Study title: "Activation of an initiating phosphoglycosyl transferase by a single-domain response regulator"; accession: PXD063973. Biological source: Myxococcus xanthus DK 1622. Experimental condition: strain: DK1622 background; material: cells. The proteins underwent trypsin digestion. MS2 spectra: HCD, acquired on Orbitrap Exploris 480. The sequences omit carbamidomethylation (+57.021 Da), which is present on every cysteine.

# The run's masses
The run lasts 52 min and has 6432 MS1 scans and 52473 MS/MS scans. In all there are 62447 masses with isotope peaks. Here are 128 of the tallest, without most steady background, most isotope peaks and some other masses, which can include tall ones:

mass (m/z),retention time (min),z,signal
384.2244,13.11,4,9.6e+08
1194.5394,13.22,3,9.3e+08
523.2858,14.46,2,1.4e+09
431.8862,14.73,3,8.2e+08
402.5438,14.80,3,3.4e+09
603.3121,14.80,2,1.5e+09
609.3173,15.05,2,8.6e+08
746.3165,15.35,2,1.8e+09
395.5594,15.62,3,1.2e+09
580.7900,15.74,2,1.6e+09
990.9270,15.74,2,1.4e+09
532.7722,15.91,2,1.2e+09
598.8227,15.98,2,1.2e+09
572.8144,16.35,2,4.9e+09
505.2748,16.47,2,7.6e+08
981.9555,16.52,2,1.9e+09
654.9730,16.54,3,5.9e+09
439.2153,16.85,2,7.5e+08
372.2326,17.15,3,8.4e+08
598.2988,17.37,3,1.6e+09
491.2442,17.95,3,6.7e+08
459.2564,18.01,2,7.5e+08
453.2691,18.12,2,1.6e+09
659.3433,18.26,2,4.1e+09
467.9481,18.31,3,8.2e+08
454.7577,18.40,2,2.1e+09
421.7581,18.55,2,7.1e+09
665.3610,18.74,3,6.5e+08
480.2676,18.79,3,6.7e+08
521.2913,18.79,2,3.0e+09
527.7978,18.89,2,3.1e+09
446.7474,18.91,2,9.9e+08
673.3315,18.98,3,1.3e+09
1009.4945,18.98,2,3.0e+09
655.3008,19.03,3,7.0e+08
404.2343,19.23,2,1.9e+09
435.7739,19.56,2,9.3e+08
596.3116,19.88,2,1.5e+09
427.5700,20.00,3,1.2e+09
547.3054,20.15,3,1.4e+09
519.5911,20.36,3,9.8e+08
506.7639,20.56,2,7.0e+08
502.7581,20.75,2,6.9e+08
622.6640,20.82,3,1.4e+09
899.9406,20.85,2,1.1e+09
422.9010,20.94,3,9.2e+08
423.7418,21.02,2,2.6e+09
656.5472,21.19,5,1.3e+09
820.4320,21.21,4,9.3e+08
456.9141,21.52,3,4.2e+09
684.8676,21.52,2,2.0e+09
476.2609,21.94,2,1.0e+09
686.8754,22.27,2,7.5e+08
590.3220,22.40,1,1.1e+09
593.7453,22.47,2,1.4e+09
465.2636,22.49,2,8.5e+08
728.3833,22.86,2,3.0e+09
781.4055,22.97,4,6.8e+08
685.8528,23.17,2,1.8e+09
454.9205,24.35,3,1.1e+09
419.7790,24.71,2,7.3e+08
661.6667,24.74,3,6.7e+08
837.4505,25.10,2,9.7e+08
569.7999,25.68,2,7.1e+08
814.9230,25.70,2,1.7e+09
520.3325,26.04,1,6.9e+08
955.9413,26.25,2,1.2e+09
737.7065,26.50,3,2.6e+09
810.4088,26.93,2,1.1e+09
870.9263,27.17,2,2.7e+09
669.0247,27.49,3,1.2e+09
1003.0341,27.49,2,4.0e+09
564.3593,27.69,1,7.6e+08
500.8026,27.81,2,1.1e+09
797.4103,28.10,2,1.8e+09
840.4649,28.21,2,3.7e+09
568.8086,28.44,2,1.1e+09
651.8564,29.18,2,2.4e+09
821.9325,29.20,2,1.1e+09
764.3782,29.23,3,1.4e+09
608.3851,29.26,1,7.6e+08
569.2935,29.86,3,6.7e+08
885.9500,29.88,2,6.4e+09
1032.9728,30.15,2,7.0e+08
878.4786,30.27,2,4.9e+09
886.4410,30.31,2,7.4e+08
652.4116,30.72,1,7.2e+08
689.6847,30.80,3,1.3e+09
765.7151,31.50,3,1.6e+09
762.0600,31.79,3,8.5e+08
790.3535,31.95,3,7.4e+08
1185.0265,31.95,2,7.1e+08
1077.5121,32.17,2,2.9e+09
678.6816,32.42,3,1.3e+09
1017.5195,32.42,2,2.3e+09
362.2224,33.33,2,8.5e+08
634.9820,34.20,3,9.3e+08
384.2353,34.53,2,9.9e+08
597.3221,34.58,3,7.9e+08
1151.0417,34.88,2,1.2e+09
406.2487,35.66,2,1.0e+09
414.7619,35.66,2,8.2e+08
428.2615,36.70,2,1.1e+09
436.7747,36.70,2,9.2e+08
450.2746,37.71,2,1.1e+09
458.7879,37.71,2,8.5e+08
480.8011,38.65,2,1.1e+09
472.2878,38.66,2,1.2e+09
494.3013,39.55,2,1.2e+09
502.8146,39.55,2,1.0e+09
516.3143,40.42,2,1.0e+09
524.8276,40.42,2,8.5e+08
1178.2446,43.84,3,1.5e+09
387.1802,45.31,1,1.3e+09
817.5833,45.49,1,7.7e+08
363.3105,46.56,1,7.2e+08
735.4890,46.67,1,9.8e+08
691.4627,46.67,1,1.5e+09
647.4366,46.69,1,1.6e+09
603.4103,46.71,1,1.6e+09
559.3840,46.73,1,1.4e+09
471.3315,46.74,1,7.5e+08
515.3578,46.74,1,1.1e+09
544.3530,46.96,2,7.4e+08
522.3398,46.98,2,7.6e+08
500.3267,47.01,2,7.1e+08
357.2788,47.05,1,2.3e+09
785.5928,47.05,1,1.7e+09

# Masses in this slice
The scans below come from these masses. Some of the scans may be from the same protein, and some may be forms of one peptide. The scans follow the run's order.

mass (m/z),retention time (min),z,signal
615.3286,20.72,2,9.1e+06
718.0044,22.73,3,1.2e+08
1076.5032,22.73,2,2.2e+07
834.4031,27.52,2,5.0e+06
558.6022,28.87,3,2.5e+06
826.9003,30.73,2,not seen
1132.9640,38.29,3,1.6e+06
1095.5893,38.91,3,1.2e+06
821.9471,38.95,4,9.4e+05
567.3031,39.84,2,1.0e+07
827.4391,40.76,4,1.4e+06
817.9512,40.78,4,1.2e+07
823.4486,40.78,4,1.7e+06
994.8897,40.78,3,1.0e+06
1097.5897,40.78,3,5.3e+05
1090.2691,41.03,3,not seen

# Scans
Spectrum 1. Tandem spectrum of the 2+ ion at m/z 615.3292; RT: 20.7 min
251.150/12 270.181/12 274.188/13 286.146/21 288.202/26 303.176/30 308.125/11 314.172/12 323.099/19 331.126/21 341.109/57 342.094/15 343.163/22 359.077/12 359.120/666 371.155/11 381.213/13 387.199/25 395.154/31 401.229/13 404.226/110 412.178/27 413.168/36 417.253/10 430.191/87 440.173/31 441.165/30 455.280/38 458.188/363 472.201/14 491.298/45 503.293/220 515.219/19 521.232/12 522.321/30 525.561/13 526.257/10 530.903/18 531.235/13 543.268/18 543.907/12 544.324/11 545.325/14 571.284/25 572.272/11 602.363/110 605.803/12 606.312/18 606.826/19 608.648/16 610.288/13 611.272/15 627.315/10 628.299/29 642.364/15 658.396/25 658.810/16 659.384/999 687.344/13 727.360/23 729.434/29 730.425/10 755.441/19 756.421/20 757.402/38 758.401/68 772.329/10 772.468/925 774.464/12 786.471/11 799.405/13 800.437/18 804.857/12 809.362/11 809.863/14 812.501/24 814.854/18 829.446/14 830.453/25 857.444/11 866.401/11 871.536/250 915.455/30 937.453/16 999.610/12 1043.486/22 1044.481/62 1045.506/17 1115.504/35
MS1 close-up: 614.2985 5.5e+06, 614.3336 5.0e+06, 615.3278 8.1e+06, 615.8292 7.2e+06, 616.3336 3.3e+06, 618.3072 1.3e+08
Rank 1: DDQVIGVVTQR, confident, 99%
Identified fragments: internal-VIG 270.181, y2 303.176, a3 331.126, b3-18 341.109, b3-17 342.094, internal-DQV 343.163, b3 359.120, y3-17 387.199, y3 404.226, a4 430.191, b4-18 440.173, b4-17 441.165, b4 458.188, y9-18^2 491.298, y4 503.293, y5 602.363, b6-18 610.288, b6-17 611.272, b6 628.299, y6-17 642.364, y6 659.384, b7 727.360, y7-17 755.441, y7 772.468, y8 871.536

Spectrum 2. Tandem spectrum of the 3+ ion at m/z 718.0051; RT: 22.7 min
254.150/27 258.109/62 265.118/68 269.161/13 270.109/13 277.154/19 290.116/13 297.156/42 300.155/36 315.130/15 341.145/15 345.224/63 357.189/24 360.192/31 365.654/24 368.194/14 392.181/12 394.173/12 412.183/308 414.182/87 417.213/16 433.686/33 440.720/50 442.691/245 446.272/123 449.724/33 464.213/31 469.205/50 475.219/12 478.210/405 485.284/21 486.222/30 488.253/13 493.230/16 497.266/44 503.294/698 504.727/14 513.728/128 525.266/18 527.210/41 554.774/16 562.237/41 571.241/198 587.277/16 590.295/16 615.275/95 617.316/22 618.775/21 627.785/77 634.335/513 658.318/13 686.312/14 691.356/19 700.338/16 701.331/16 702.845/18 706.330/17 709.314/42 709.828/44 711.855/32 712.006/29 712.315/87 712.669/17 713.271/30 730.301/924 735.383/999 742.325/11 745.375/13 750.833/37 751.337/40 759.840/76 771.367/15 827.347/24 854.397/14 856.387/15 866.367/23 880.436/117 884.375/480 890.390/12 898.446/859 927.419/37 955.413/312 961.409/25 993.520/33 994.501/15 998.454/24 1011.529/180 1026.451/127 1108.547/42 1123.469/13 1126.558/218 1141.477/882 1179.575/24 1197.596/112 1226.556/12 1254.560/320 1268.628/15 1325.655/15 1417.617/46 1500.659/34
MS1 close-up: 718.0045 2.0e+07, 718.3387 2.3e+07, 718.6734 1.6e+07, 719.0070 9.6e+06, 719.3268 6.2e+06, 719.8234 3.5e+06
Rank 1: RAEEEDPGAADLYTMGTVAR, confident, 99%
Identified fragments: internal-AAD 258.109, internal-YT 265.118, internal-DPG 270.109, internal-LY 277.154, internal-TMG 290.116, internal-PGAA 297.156, internal-ADL 300.155, internal-GAAD 315.130, internal-DPGA 341.145, y3 345.224, b3 357.189, b6^2 365.654, y7^2 368.194, internal-DLY 392.181, internal-PGAAD 412.183, b7^2 414.182, b8-18^2 433.686, y8-18^2 440.720, b8^2 442.691, y4 446.272, y8^2 449.724, b4-17 469.205, b9^2 478.210, y5-18 485.284, internal-DLYT 493.230, y9-18^2 497.266, y5 503.294, b10-18^2 504.727, b10^2 513.728, internal-PGAADL 525.266, y10-18^2 554.774, b11-18^2 562.237, b11^2 571.241, a5 587.277, y11-18^2 590.295, b5 615.275, b12-18^2 618.775, b12^2 627.785, y6 634.335, y14-18^2 702.845, b13^2 709.314, y14^2 711.855, prec-18^3 712.006, b6-17 713.271, b6 730.301, y7 735.383, b14-18^2 750.833, b14-18^2 M+1 751.337, b14^2 759.840, b7 827.347, b8-18 866.367, y8-18 880.436, b8 884.375, y8 898.446, a9 927.419, b9 955.413, y9-18 993.520, y9-17 994.501, y19^2 998.454, y9 1011.529, b10 1026.451, y10-18 1108.547, b11-18 1123.469, y10 1126.558, b11 1141.477, y11-18 1179.575, y11 1197.596, b12 1254.560, y12 1268.628, y13 1325.655, b13 1417.617, b14-18 1500.659

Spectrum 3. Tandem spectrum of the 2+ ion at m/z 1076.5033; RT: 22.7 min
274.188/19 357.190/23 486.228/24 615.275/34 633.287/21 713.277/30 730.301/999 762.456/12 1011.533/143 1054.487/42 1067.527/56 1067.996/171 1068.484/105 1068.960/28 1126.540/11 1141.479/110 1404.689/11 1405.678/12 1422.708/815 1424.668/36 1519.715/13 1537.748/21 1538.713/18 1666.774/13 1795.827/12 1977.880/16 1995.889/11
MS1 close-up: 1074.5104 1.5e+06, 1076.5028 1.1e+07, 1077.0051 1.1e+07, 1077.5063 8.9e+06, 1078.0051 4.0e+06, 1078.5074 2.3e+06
The same neutral mass as scan 2, in a different charge state and at about the same time. Recurring here: scan 2's b3, b5, b6, b11, y9 and y10.
Rank 1: RAEEEDPGAADLYTMGTVAR, probable, 90%
Identified fragments: b3 357.190, b4 486.228, b5 615.275, b6-17 713.277, b6 730.301, y9 1011.533, prec-17^2 1067.996, y10 1126.540, b11 1141.479, y14-18 1404.689, y14-17 1405.678, y14 1422.708, y15-18 1519.715, y15 1537.748, y16 1666.774, y17 1795.827, b19 1977.880, y19 1995.889

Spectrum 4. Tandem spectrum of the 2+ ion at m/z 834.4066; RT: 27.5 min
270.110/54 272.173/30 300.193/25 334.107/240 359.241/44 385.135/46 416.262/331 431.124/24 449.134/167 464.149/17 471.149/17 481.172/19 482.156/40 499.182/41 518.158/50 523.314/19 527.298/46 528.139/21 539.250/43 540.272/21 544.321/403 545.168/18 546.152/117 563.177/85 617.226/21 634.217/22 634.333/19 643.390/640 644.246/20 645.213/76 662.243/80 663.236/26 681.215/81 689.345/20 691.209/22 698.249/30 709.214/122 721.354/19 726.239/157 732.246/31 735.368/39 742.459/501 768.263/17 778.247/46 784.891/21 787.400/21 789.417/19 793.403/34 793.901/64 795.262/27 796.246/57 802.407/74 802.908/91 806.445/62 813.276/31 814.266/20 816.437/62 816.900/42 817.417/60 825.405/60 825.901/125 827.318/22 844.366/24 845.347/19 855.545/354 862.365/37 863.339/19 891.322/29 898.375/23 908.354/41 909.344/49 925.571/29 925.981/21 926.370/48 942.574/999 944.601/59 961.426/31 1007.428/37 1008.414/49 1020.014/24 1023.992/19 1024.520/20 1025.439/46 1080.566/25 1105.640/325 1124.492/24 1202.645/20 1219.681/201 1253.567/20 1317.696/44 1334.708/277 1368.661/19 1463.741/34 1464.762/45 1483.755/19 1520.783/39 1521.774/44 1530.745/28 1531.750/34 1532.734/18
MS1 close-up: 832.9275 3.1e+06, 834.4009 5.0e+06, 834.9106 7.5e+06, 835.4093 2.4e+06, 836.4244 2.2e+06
Rank 1: M(+15.99)GEDNYSLVVQGLAR, confident, 99%
Identified fragments: b3-64 270.110, internal-SLV 300.193, b3 334.107, y3 359.241, b4-64 385.135, y4 416.262, b4-18 431.124, b4 449.134, b5-64 499.182, y5-17 527.298, y5 544.321, b5-18 545.168, b5-17 546.152, b5 563.177, y6 643.390, b6-64 662.243, a6 698.249, b6-17 709.214, b6 726.239, y7 742.459, b7-18 795.262, b7-17 796.246, prec-64^2 802.407, prec-64^2 M+1 802.908, b7 813.276, prec-18^2 825.405, prec-17^2 825.901, y8 855.545, b8-64 862.365, b8-18 908.354, y9 942.574, b9-64 961.426, y10 1105.640, b10 1124.492, y11-17 1202.645, y11 1219.681, y12 1334.708, y13 1463.741, y14 1520.783, y14 M+1 1521.774

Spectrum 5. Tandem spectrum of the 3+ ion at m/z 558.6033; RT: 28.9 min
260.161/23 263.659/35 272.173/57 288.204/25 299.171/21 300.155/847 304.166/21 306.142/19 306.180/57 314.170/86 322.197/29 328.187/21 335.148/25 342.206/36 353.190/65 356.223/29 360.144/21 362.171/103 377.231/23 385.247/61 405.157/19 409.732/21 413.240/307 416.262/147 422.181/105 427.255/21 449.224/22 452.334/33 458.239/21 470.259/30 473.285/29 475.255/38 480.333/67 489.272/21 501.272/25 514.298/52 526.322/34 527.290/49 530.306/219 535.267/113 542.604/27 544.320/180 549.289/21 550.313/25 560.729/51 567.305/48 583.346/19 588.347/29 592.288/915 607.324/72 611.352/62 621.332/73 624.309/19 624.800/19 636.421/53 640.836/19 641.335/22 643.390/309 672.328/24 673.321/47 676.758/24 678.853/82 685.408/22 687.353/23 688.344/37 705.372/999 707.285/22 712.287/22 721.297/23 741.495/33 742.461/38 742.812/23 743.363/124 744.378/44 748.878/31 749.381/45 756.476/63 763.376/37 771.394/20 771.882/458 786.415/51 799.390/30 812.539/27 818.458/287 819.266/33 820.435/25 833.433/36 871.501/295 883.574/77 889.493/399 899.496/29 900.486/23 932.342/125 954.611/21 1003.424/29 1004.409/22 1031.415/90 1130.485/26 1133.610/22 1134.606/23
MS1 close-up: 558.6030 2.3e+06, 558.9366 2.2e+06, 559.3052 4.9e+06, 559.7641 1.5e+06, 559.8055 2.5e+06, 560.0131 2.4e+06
Against scan 4, the neutral mass is about 5.99 Da heavier. Recurring here: that scan's y4, y5, y6 and y7. Shifted by that mass: scan 4's b7 to 819.266, b10 to 1130.485.
Rank 1: MGEDNYSLVVQGLAR with a sodium ion in place of a proton (+21.982 Da) (unlocalised), probable, 90%
Identified fragments: y6^2 322.197, y4 416.262, y5-17 527.290, y5 544.320, y6 643.390, y12^2 678.853, y7 742.461, y13^2 743.363, y14-17^2 763.376, y14^2 771.882, b7 819.266, b8 932.342, a9 1003.424, b9 1031.415, b10 1130.485

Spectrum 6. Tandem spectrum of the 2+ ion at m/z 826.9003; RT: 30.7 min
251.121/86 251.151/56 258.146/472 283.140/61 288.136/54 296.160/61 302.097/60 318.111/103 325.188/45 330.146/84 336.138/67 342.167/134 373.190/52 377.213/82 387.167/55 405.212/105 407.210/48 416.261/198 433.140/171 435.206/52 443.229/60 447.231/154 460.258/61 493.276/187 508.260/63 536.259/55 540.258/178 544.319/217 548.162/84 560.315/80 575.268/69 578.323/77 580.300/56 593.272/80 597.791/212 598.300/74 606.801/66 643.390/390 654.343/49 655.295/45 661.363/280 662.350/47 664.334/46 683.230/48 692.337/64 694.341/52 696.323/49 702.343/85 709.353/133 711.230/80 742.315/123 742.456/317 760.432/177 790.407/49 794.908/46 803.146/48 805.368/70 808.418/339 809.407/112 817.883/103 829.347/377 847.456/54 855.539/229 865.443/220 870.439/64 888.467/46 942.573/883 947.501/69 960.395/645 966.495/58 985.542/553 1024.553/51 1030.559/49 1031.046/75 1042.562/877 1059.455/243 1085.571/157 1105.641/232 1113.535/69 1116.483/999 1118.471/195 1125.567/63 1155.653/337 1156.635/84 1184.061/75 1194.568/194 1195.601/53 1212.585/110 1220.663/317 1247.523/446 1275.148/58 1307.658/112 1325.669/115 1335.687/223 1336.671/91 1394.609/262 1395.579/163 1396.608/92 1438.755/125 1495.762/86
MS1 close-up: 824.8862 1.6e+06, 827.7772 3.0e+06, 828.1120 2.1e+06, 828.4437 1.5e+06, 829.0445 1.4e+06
Against scan 4, this peptide measures about 15.01 Da lighter. Recurring here: that scan's y4, y5, y6, y7, y8, y9 and y10. Shifted by that mass: that scan's b5 to 548.162, b6 to 711.230.
Rank 1: MGEDN(+0.98)YSLVVQGLAR, confident, 99%
Identified fragments: internal-GED 302.097, b3 318.111, y4 416.261, b4 433.140, y5 544.319, b5 548.162, y6 643.390, a6 683.230, b6 711.230, y7 742.456, y8 855.539, y9 942.573, y10 1105.641, y11 1220.663, y12 1335.687

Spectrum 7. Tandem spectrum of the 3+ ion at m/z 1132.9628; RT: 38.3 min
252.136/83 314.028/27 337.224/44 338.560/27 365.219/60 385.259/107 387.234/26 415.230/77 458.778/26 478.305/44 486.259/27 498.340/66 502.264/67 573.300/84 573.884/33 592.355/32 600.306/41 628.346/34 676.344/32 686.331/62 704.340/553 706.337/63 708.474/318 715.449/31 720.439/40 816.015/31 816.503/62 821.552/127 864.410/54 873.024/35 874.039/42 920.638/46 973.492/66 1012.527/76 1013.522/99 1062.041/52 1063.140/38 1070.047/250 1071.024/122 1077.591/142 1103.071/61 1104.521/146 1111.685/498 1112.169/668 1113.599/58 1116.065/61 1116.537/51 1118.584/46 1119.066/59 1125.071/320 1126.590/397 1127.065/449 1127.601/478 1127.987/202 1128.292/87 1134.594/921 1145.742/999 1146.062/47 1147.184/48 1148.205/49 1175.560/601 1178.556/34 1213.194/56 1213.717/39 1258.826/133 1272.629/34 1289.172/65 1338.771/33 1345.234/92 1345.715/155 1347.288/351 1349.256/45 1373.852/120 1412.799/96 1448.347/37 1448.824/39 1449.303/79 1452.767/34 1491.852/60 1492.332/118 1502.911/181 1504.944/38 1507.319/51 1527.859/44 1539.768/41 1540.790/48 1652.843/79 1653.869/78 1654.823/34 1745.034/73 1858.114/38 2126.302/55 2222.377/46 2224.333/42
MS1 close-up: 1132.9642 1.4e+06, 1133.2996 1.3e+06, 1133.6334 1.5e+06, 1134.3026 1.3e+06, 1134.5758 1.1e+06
Rank 1: KGSAASAMPTAMAPPGLINKEDIPQVLPILPLR, confident, 99%
Identified fragments: internal-PPG 252.136, internal-PPGL 365.219, y3 385.259, a5 387.234, b5 415.230, internal-PPGLI 478.305, internal-KEDI 486.259, y4 498.340, b6 502.264, b7 573.300, a8 676.344, b8-18 686.331, b8 704.340, y6 708.474, y7 821.552, y15^2 873.024, y8 920.638, b11 973.492, b21^2 1012.527, y19^2 1063.140, b22^2 1070.047, b12 1104.521, y20^2 1111.685, b23^2 1126.590, y10 1145.742, y21^2 1147.184, b13 1175.560, y11 1258.826, b14 1272.629, y25-17^2 1338.771, y25^2 1347.288, y12 1373.852, y26^2 1412.799, y28^2 1491.852, y13 1502.911, b17 1539.768, b18 1652.843, y15 1745.034, y16 1858.114

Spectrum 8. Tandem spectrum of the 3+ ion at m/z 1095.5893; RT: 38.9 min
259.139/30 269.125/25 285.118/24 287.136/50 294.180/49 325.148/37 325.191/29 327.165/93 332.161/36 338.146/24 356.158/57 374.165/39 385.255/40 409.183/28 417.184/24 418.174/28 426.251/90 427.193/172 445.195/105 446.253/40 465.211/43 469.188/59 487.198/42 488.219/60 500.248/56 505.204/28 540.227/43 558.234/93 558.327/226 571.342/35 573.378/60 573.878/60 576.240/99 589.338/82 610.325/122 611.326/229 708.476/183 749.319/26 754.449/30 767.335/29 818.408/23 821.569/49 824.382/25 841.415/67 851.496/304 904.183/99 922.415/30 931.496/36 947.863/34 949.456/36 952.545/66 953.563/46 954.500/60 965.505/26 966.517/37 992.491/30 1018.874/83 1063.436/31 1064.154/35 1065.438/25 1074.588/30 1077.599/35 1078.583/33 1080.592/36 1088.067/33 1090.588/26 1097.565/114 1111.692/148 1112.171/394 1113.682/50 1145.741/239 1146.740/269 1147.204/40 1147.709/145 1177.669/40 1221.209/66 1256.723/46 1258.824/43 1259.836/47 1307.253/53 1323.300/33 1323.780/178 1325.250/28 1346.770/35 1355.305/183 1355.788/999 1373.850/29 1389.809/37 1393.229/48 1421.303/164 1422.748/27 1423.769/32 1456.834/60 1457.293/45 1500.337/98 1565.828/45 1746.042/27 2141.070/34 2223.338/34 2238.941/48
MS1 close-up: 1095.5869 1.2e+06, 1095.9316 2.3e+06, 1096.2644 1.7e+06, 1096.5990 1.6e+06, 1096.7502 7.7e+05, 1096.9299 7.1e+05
Compared with scan 7, the neutral mass is about 112.12 Da lighter. The peaks in common include that scan's y3, y6, y7, y10, y11, y12 and y21^2. Shifted by that mass: scan 7's b13 to 1063.436 (b12 here).
Rank 1: GSAASAMPTAM(+15.99)APPGLINKEDIPQVLPILPLR, probable, 90%
Identified fragments: a4 259.139, b4-18 269.125, b4 287.136, b5-18 356.158, b5 374.165, y3 385.255, b6-18 427.193, b7-18 558.234, y10^2 573.378, y10^2 M+1 573.878, b7 576.240, y6 708.476, y7 821.569, b12 1063.436, y10 1145.741, y10 M+1 1146.740, y21^2 1147.204, y11 1258.824, y11 M+1 1259.836, y25-17^2 1346.770, y12 1373.850

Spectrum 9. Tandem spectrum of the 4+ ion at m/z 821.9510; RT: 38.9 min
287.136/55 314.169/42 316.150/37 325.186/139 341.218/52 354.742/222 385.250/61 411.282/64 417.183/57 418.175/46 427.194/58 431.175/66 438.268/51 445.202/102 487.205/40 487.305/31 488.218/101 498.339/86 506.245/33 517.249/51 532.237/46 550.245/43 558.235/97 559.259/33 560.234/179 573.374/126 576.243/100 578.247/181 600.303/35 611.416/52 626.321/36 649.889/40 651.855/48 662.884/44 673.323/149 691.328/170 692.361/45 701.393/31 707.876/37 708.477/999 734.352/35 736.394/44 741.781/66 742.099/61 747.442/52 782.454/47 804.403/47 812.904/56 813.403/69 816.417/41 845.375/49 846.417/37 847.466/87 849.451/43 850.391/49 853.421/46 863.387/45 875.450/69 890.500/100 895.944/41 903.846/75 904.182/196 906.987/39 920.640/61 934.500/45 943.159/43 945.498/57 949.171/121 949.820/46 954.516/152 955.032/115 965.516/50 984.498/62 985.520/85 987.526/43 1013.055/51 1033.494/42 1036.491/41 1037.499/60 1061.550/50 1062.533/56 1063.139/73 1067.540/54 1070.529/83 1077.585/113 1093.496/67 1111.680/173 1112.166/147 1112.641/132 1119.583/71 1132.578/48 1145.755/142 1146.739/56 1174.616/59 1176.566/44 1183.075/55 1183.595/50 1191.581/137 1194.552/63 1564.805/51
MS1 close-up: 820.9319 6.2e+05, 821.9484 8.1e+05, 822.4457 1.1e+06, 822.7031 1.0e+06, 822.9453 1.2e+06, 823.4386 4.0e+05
The same neutral mass as scan 8, at another charge and at about the same time. Recurring here: that scan's b4, b7, y3, y6, y10 and y10^2.
Rank 1: GSAASAMPTAM(+15.99)APPGLINKEDIPQVLPILPLR, probable, 90%
Identified fragments: b4 287.136, internal-PQV 325.186, internal-LIN 341.218, y6^2 354.742, y3 385.250, y7^2 411.282, internal-PTAM(+15.99) 417.183, b6-18 427.194, internal-IPQV 438.268, b6 445.202, internal-PTAM(+15.99)A 488.218, y4 498.339, b7-18 558.235, y10^2 573.374, b7 576.243, y5 611.416, y6 708.477, b10 845.375, y25^3 903.846, y25^3 M+1 904.182, y8 920.640, y19^2 1063.139, b22^2 1070.529, y20^2 1111.680, y10 1145.755, b24^2 1183.075

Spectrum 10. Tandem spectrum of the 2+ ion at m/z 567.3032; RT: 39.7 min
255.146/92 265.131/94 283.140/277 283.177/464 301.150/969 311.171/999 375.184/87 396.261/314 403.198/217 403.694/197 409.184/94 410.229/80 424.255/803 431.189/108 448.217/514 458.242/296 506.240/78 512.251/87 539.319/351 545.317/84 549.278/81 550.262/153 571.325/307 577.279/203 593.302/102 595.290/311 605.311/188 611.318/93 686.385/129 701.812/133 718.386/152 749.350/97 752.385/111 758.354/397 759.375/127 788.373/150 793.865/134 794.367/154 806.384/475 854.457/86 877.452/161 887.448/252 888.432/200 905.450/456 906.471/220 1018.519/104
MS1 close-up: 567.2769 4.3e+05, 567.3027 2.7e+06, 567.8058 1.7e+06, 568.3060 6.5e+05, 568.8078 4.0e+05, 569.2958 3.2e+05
Rank 1: NSVFFPGGVLP, confident, 99%
Identified fragments: b3-18 283.140, b3 301.150, internal-PGGV 311.171, internal-PGGVL 424.255, b4-17 431.189, b4 448.217, y6 539.319, b5-18 577.279, b5 595.290, y7 686.385, b8-18 788.373, b8 806.384, a9 877.452, b9-18 887.448, b9-17 888.432, b9 905.450

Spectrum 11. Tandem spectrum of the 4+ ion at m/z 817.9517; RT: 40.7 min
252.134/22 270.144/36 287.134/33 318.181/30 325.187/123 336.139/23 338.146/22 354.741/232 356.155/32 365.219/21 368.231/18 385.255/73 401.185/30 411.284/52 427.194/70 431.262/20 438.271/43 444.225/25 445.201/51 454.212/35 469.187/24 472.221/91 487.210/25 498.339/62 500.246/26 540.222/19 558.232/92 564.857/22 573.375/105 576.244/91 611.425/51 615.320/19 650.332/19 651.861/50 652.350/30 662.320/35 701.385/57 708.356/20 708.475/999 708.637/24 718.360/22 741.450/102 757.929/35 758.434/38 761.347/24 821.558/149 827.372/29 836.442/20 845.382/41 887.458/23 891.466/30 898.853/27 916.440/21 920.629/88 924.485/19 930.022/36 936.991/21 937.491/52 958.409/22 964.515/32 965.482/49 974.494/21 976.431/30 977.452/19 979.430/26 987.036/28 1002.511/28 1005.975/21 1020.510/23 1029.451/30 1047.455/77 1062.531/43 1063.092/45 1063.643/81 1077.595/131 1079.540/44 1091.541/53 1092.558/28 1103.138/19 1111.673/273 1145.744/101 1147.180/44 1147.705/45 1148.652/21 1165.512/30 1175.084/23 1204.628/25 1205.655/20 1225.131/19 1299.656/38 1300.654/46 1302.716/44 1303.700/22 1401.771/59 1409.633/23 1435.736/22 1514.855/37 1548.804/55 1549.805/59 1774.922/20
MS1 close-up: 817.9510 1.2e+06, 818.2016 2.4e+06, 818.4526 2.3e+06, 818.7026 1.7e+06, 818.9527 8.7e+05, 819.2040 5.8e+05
Relative to scan 8, this peptide measures about 15.97 Da lighter. The peaks in common include scan 8's b4, b7, y3, y6, y7, y10, y10^2 and y21^2. Shifted by that mass: scan 8's b12 to 1047.455.
Rank 1: GSAASAMPTAMAPPGLINKEDIPQVLPILPLR, probable, 90%
Identified fragments: internal-PPG 252.134, internal-PTA 270.144, b4 287.134, internal-PQV 325.187, y6^2 354.741, b5-18 356.155, internal-PPGL 365.219, y3-17 368.231, y3 385.255, internal-AMPT 401.185, y7^2 411.284, b6-18 427.194, internal-IPQV 438.271, b6 445.201, internal-PTAMA 472.221, y4 498.339, b7-18 558.232, y10-17^2 564.857, y10^2 573.375, b7 576.244, y5 611.425, y6 708.475, y20^3 741.450, y7 821.558, b10-18 827.372, b10 845.382, y8 920.629, b11-18 958.409, b11 976.431, b21^2 1005.975, b12-18 1029.451, b12 1047.455, b22^2 1062.531, y20-17^2 1103.138, y20^2 1111.673, y10 1145.744, y21^2 1147.180, b24^2 1175.084

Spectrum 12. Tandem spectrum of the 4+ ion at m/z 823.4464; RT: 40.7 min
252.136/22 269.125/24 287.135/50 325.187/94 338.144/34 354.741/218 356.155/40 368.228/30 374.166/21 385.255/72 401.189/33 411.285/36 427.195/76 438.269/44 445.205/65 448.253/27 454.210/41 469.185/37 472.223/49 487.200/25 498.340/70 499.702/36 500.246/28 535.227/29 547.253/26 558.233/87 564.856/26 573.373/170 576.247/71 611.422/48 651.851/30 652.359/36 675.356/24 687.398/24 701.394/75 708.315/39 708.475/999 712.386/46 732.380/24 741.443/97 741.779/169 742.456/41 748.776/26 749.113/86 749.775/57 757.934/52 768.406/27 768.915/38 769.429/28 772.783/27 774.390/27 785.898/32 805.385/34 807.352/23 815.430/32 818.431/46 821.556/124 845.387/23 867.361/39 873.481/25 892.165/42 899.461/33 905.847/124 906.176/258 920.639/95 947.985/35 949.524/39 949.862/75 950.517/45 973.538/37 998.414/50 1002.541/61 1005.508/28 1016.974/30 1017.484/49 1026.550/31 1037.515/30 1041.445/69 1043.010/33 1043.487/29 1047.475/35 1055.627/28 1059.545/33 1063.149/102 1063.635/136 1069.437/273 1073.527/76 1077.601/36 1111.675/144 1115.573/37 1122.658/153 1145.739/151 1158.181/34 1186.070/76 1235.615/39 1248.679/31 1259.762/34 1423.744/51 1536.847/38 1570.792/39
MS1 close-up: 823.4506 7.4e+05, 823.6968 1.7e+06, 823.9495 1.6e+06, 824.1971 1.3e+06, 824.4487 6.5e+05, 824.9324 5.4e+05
Relative to scan 11, this peptide measures about 21.98 Da heavier. Shared peaks include scan 11's y5, y6, y6^2, y7, y7^2, y8, y10 and y10^2. Moved by the same mass, divided by the ion's charge: scan 11's b21^2 to 1016.974, b22^2 to 1073.527, b24^2 to 1186.070, y20^2 to 1122.658, y20^3 to 748.776.
Rank 1: GSAASAMPTAMAPPGLINKEDIPQVLPILPLR and a sodium ion in place of a proton (+21.982 Da), position not fixed by the fragments, probable, 90%
Identified fragments: internal-PPG 252.136, b4-18 269.125, b4 287.135, internal-PQV 325.187, y6^2 354.741, b5-18 356.155, y3-17 368.228, b5 374.166, y3 385.255, y7^2 411.285, b6-18 427.195, internal-IPQV 438.269, b6 445.205, internal-PTAMA 472.223, y4 498.340, b7-18 558.233, y10-17^2 564.856, y10^2 573.373, b7 576.247, y5 611.422, y6 708.475, y20^3 748.776, y7 821.556, b10 845.387, y24^3 873.481, y25^3 905.847, y25^3 M+1 906.176, y8 920.639, y26^3 949.524, y26^3 M+1 949.862, b21^2 1016.974, b21^2 M+1 1017.484, b12 1047.475, b22^2 1073.527, y20^2 1122.658, y10 1145.739, y21^2 1158.181, b24^2 1186.070, b25^2 1235.615

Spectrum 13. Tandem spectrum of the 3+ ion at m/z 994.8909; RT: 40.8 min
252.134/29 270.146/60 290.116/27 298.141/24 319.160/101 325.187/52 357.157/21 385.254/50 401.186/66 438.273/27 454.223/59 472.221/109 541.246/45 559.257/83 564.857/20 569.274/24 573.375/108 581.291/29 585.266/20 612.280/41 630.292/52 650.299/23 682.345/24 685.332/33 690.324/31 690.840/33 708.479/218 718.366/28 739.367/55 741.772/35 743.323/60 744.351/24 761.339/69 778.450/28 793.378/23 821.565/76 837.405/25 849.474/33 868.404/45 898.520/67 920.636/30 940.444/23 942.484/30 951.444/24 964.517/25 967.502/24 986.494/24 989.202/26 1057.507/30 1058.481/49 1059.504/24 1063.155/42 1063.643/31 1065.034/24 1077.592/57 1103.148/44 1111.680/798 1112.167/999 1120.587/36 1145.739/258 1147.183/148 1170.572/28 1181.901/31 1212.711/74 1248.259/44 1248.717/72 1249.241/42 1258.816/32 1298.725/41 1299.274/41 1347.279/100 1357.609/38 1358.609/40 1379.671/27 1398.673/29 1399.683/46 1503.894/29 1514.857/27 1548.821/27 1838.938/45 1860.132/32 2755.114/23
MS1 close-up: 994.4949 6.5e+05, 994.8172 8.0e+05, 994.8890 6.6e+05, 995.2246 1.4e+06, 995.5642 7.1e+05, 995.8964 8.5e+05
Relative to scan 11, the neutral mass is about 286.13 Da lighter. The two peak together, so the shorter may have broken off the longer in the ion source. Shared peaks include scan 11's y3, y6, y7, y8, y10, y10^2, y20^2 and y21^2. Moved by the same mass: scan 11's b7 to 290.116 (b3 here), b10 to 559.257 (b6 here), b12 to 761.339 (b8 here).
Rank 1: SAMPTAMAPPGLINKEDIPQVLPILPLR, probable, 90%
Identified fragments: internal-PPG 252.134, internal-PTA 270.146, b3 290.116, internal-PQV 325.187, y3 385.254, internal-AMPT 401.186, internal-IPQV 438.273, internal-PTAMA 472.221, b6-18 541.246, b6 559.257, y10-17^2 564.857, internal-PTAMAP 569.274, y10^2 573.375, y6 708.479, b8-18 743.323, b8 761.339, y7 821.565, y25^3 898.520, y8 920.636, prec-17^3 989.202, y19^2 1063.155, y20-17^2 1103.148, y20^2 1111.680, y10 1145.739, y21^2 1147.183, y22^2 1212.711, y11 1258.816, y24^2 1298.725, y25^2 1347.279

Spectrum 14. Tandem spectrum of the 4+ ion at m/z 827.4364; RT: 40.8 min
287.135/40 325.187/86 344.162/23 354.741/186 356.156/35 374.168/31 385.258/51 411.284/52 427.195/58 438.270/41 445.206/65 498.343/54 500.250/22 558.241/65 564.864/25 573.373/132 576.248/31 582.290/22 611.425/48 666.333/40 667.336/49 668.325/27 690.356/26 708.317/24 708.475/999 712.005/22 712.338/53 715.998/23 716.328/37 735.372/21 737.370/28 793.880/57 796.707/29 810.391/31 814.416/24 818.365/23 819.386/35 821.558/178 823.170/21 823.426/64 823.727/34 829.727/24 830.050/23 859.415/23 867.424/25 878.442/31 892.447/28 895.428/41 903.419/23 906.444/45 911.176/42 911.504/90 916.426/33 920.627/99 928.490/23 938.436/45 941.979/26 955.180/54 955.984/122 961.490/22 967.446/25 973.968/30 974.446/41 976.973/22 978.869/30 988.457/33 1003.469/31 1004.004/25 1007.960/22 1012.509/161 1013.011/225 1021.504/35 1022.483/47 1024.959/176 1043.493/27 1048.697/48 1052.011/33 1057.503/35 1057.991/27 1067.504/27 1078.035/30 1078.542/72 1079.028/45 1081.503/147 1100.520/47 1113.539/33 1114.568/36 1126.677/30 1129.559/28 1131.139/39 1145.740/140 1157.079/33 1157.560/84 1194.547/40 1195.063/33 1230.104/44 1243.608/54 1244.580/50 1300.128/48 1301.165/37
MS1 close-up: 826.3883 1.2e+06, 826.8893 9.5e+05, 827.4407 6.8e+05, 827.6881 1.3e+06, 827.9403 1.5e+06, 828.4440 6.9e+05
Rank 1: GSAASAMPTAMAPPGLINKEDIPQVLPILPLR + a calcium ion in place of two protons (+37.947 Da) (site open), possible, 40%
Identified fragments: b4 287.135, internal-PQV 325.187, y6^2 354.741, b5-18 356.156, b5 374.168, y3 385.258, y7^2 411.284, b6-18 427.195, internal-IPQV 438.270, b6 445.206, y4 498.343, b7-18 558.241, y10-17^2 564.864, y10^2 573.373, b7 576.248, y5 611.425, y6 708.475, y7 821.558, prec-17^4 823.170, prec-17^4 M+1 823.426, y25^3 911.176, y25^3 M+1 911.504, y8 920.627, b20^2 967.446, b21^2 1024.959, y9 1048.697, b22^2 1081.503, y10 1145.740, b25^2 1243.608, b26^2 1300.128

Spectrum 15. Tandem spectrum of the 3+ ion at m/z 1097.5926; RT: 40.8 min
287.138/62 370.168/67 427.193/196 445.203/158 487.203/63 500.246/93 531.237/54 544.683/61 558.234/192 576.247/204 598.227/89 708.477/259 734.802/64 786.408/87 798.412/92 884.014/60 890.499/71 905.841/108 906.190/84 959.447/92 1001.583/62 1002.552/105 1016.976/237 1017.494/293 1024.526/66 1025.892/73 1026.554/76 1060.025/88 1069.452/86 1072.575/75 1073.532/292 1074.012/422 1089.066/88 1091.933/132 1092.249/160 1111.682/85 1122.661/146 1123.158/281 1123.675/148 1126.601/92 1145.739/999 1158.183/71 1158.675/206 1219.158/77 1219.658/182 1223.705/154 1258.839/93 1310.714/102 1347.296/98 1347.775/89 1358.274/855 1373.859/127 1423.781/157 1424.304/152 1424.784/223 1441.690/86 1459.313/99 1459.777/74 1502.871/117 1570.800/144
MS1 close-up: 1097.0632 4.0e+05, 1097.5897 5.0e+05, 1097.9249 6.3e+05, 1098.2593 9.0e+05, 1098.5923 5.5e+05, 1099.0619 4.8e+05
Rank 1: GSAASAMPTAMAPPGLINKEDIPQVLPILPLR plus a sodium ion in place of a proton (+21.982 Da), site not determined, possible, 40%
Identified fragments: b4 287.138, b6-18 427.193, b6 445.203, b7-18 558.234, b7 576.247, y6 708.477, y15^2 884.014, b20^2 959.447, b21^2 1016.976, b22^2 1073.532, prec-17^3 1091.933, y20^2 1122.661, y20^2 M+1 1123.158, y10 1145.739, y21^2 1158.183, y22^2 1223.705, y11 1258.839, y25^2 1358.274, y12 1373.859, y26^2 1423.781, y27^2 1459.313

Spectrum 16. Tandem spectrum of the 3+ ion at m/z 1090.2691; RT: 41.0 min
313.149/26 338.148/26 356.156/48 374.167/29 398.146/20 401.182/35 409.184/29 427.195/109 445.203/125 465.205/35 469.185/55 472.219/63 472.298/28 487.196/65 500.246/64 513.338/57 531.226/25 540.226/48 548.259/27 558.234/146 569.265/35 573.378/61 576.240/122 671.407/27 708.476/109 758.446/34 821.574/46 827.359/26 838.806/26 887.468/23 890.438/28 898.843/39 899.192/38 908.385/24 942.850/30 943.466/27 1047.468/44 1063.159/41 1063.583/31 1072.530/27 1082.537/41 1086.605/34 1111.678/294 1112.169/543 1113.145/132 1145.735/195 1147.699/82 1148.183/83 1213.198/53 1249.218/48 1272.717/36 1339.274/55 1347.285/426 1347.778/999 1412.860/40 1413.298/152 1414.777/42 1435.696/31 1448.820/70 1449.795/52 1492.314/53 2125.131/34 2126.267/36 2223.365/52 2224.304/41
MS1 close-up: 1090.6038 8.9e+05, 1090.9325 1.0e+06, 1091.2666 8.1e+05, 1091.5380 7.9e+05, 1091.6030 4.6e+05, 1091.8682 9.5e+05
The same neutral mass as scan 11, in a different charge state and at about the same time. The peaks in common include that scan's b6, b7, b12, y6, y7, y10, y10^2 and y20^2.
Rank 1: GSAASAMPTAMAPPGLINKEDIPQVLPILPLR, probable, 90%
Identified fragments: b5-18 356.156, b5 374.167, b6-18 427.195, b6 445.203, b7-18 558.234, y10^2 573.378, b7 576.240, y6 708.476, y7 821.574, b10-18 827.359, b12 1047.468, y19^2 1063.159, y20^2 1111.678, y10 1145.735, y25^2 1347.285, y25^2 M+1 1347.778

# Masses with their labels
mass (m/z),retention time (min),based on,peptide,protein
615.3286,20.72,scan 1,DDQVIGVVTQR,lon2
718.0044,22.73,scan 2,RAEEEDPGAADLYTMGTVAR,lon2
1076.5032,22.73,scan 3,RAEEEDPGAADLYTMGTVAR,lon2
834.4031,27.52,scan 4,M(+15.99)GEDNYSLVVQGLAR,lon2
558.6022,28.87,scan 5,"MGEDNYSLVVQGLAR plus a sodium ion in place of a proton (+21.982 Da), site not determined",lon2
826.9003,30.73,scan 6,MGEDN(+0.98)YSLVVQGLAR,lon2
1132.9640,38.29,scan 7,KGSAASAMPTAMAPPGLINKEDIPQVLPILPLR,lon2
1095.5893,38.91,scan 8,GSAASAMPTAM(+15.99)APPGLINKEDIPQVLPILPLR,lon2
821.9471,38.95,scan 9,GSAASAMPTAM(+15.99)APPGLINKEDIPQVLPILPLR,lon2
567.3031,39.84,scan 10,NSVFFPGGVLP,lon2
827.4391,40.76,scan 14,"GSAASAMPTAMAPPGLINKEDIPQVLPILPLR, carrying a calcium ion in place of two protons (+37.947 Da) at an undetermined site (only a guess)","lon2, if the peptide is right"
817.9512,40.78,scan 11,GSAASAMPTAMAPPGLINKEDIPQVLPILPLR,lon2
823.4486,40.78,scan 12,GSAASAMPTAMAPPGLINKEDIPQVLPILPLR with a sodium ion in place of a proton (+21.982 Da) (unlocalised),lon2
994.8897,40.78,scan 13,SAMPTAMAPPGLINKEDIPQVLPILPLR,lon2
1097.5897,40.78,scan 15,"GSAASAMPTAMAPPGLINKEDIPQVLPILPLR plus a sodium ion in place of a proton (+21.982 Da), site not determined (only a guess)","lon2, if the peptide is right"
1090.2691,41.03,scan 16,GSAASAMPTAMAPPGLINKEDIPQVLPILPLR,lon2

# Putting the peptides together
- Scans 1, 2, 3, 4, 5, 6, 7, 8, 9, 10, 11, 12, 13 and 16: 7 peptides of Lon protease 2 (lon2, P36774). These scans cover residues 7-50, 68-98 and 105-119 of its 827 residues. Scans 14 and 15 may belong here too.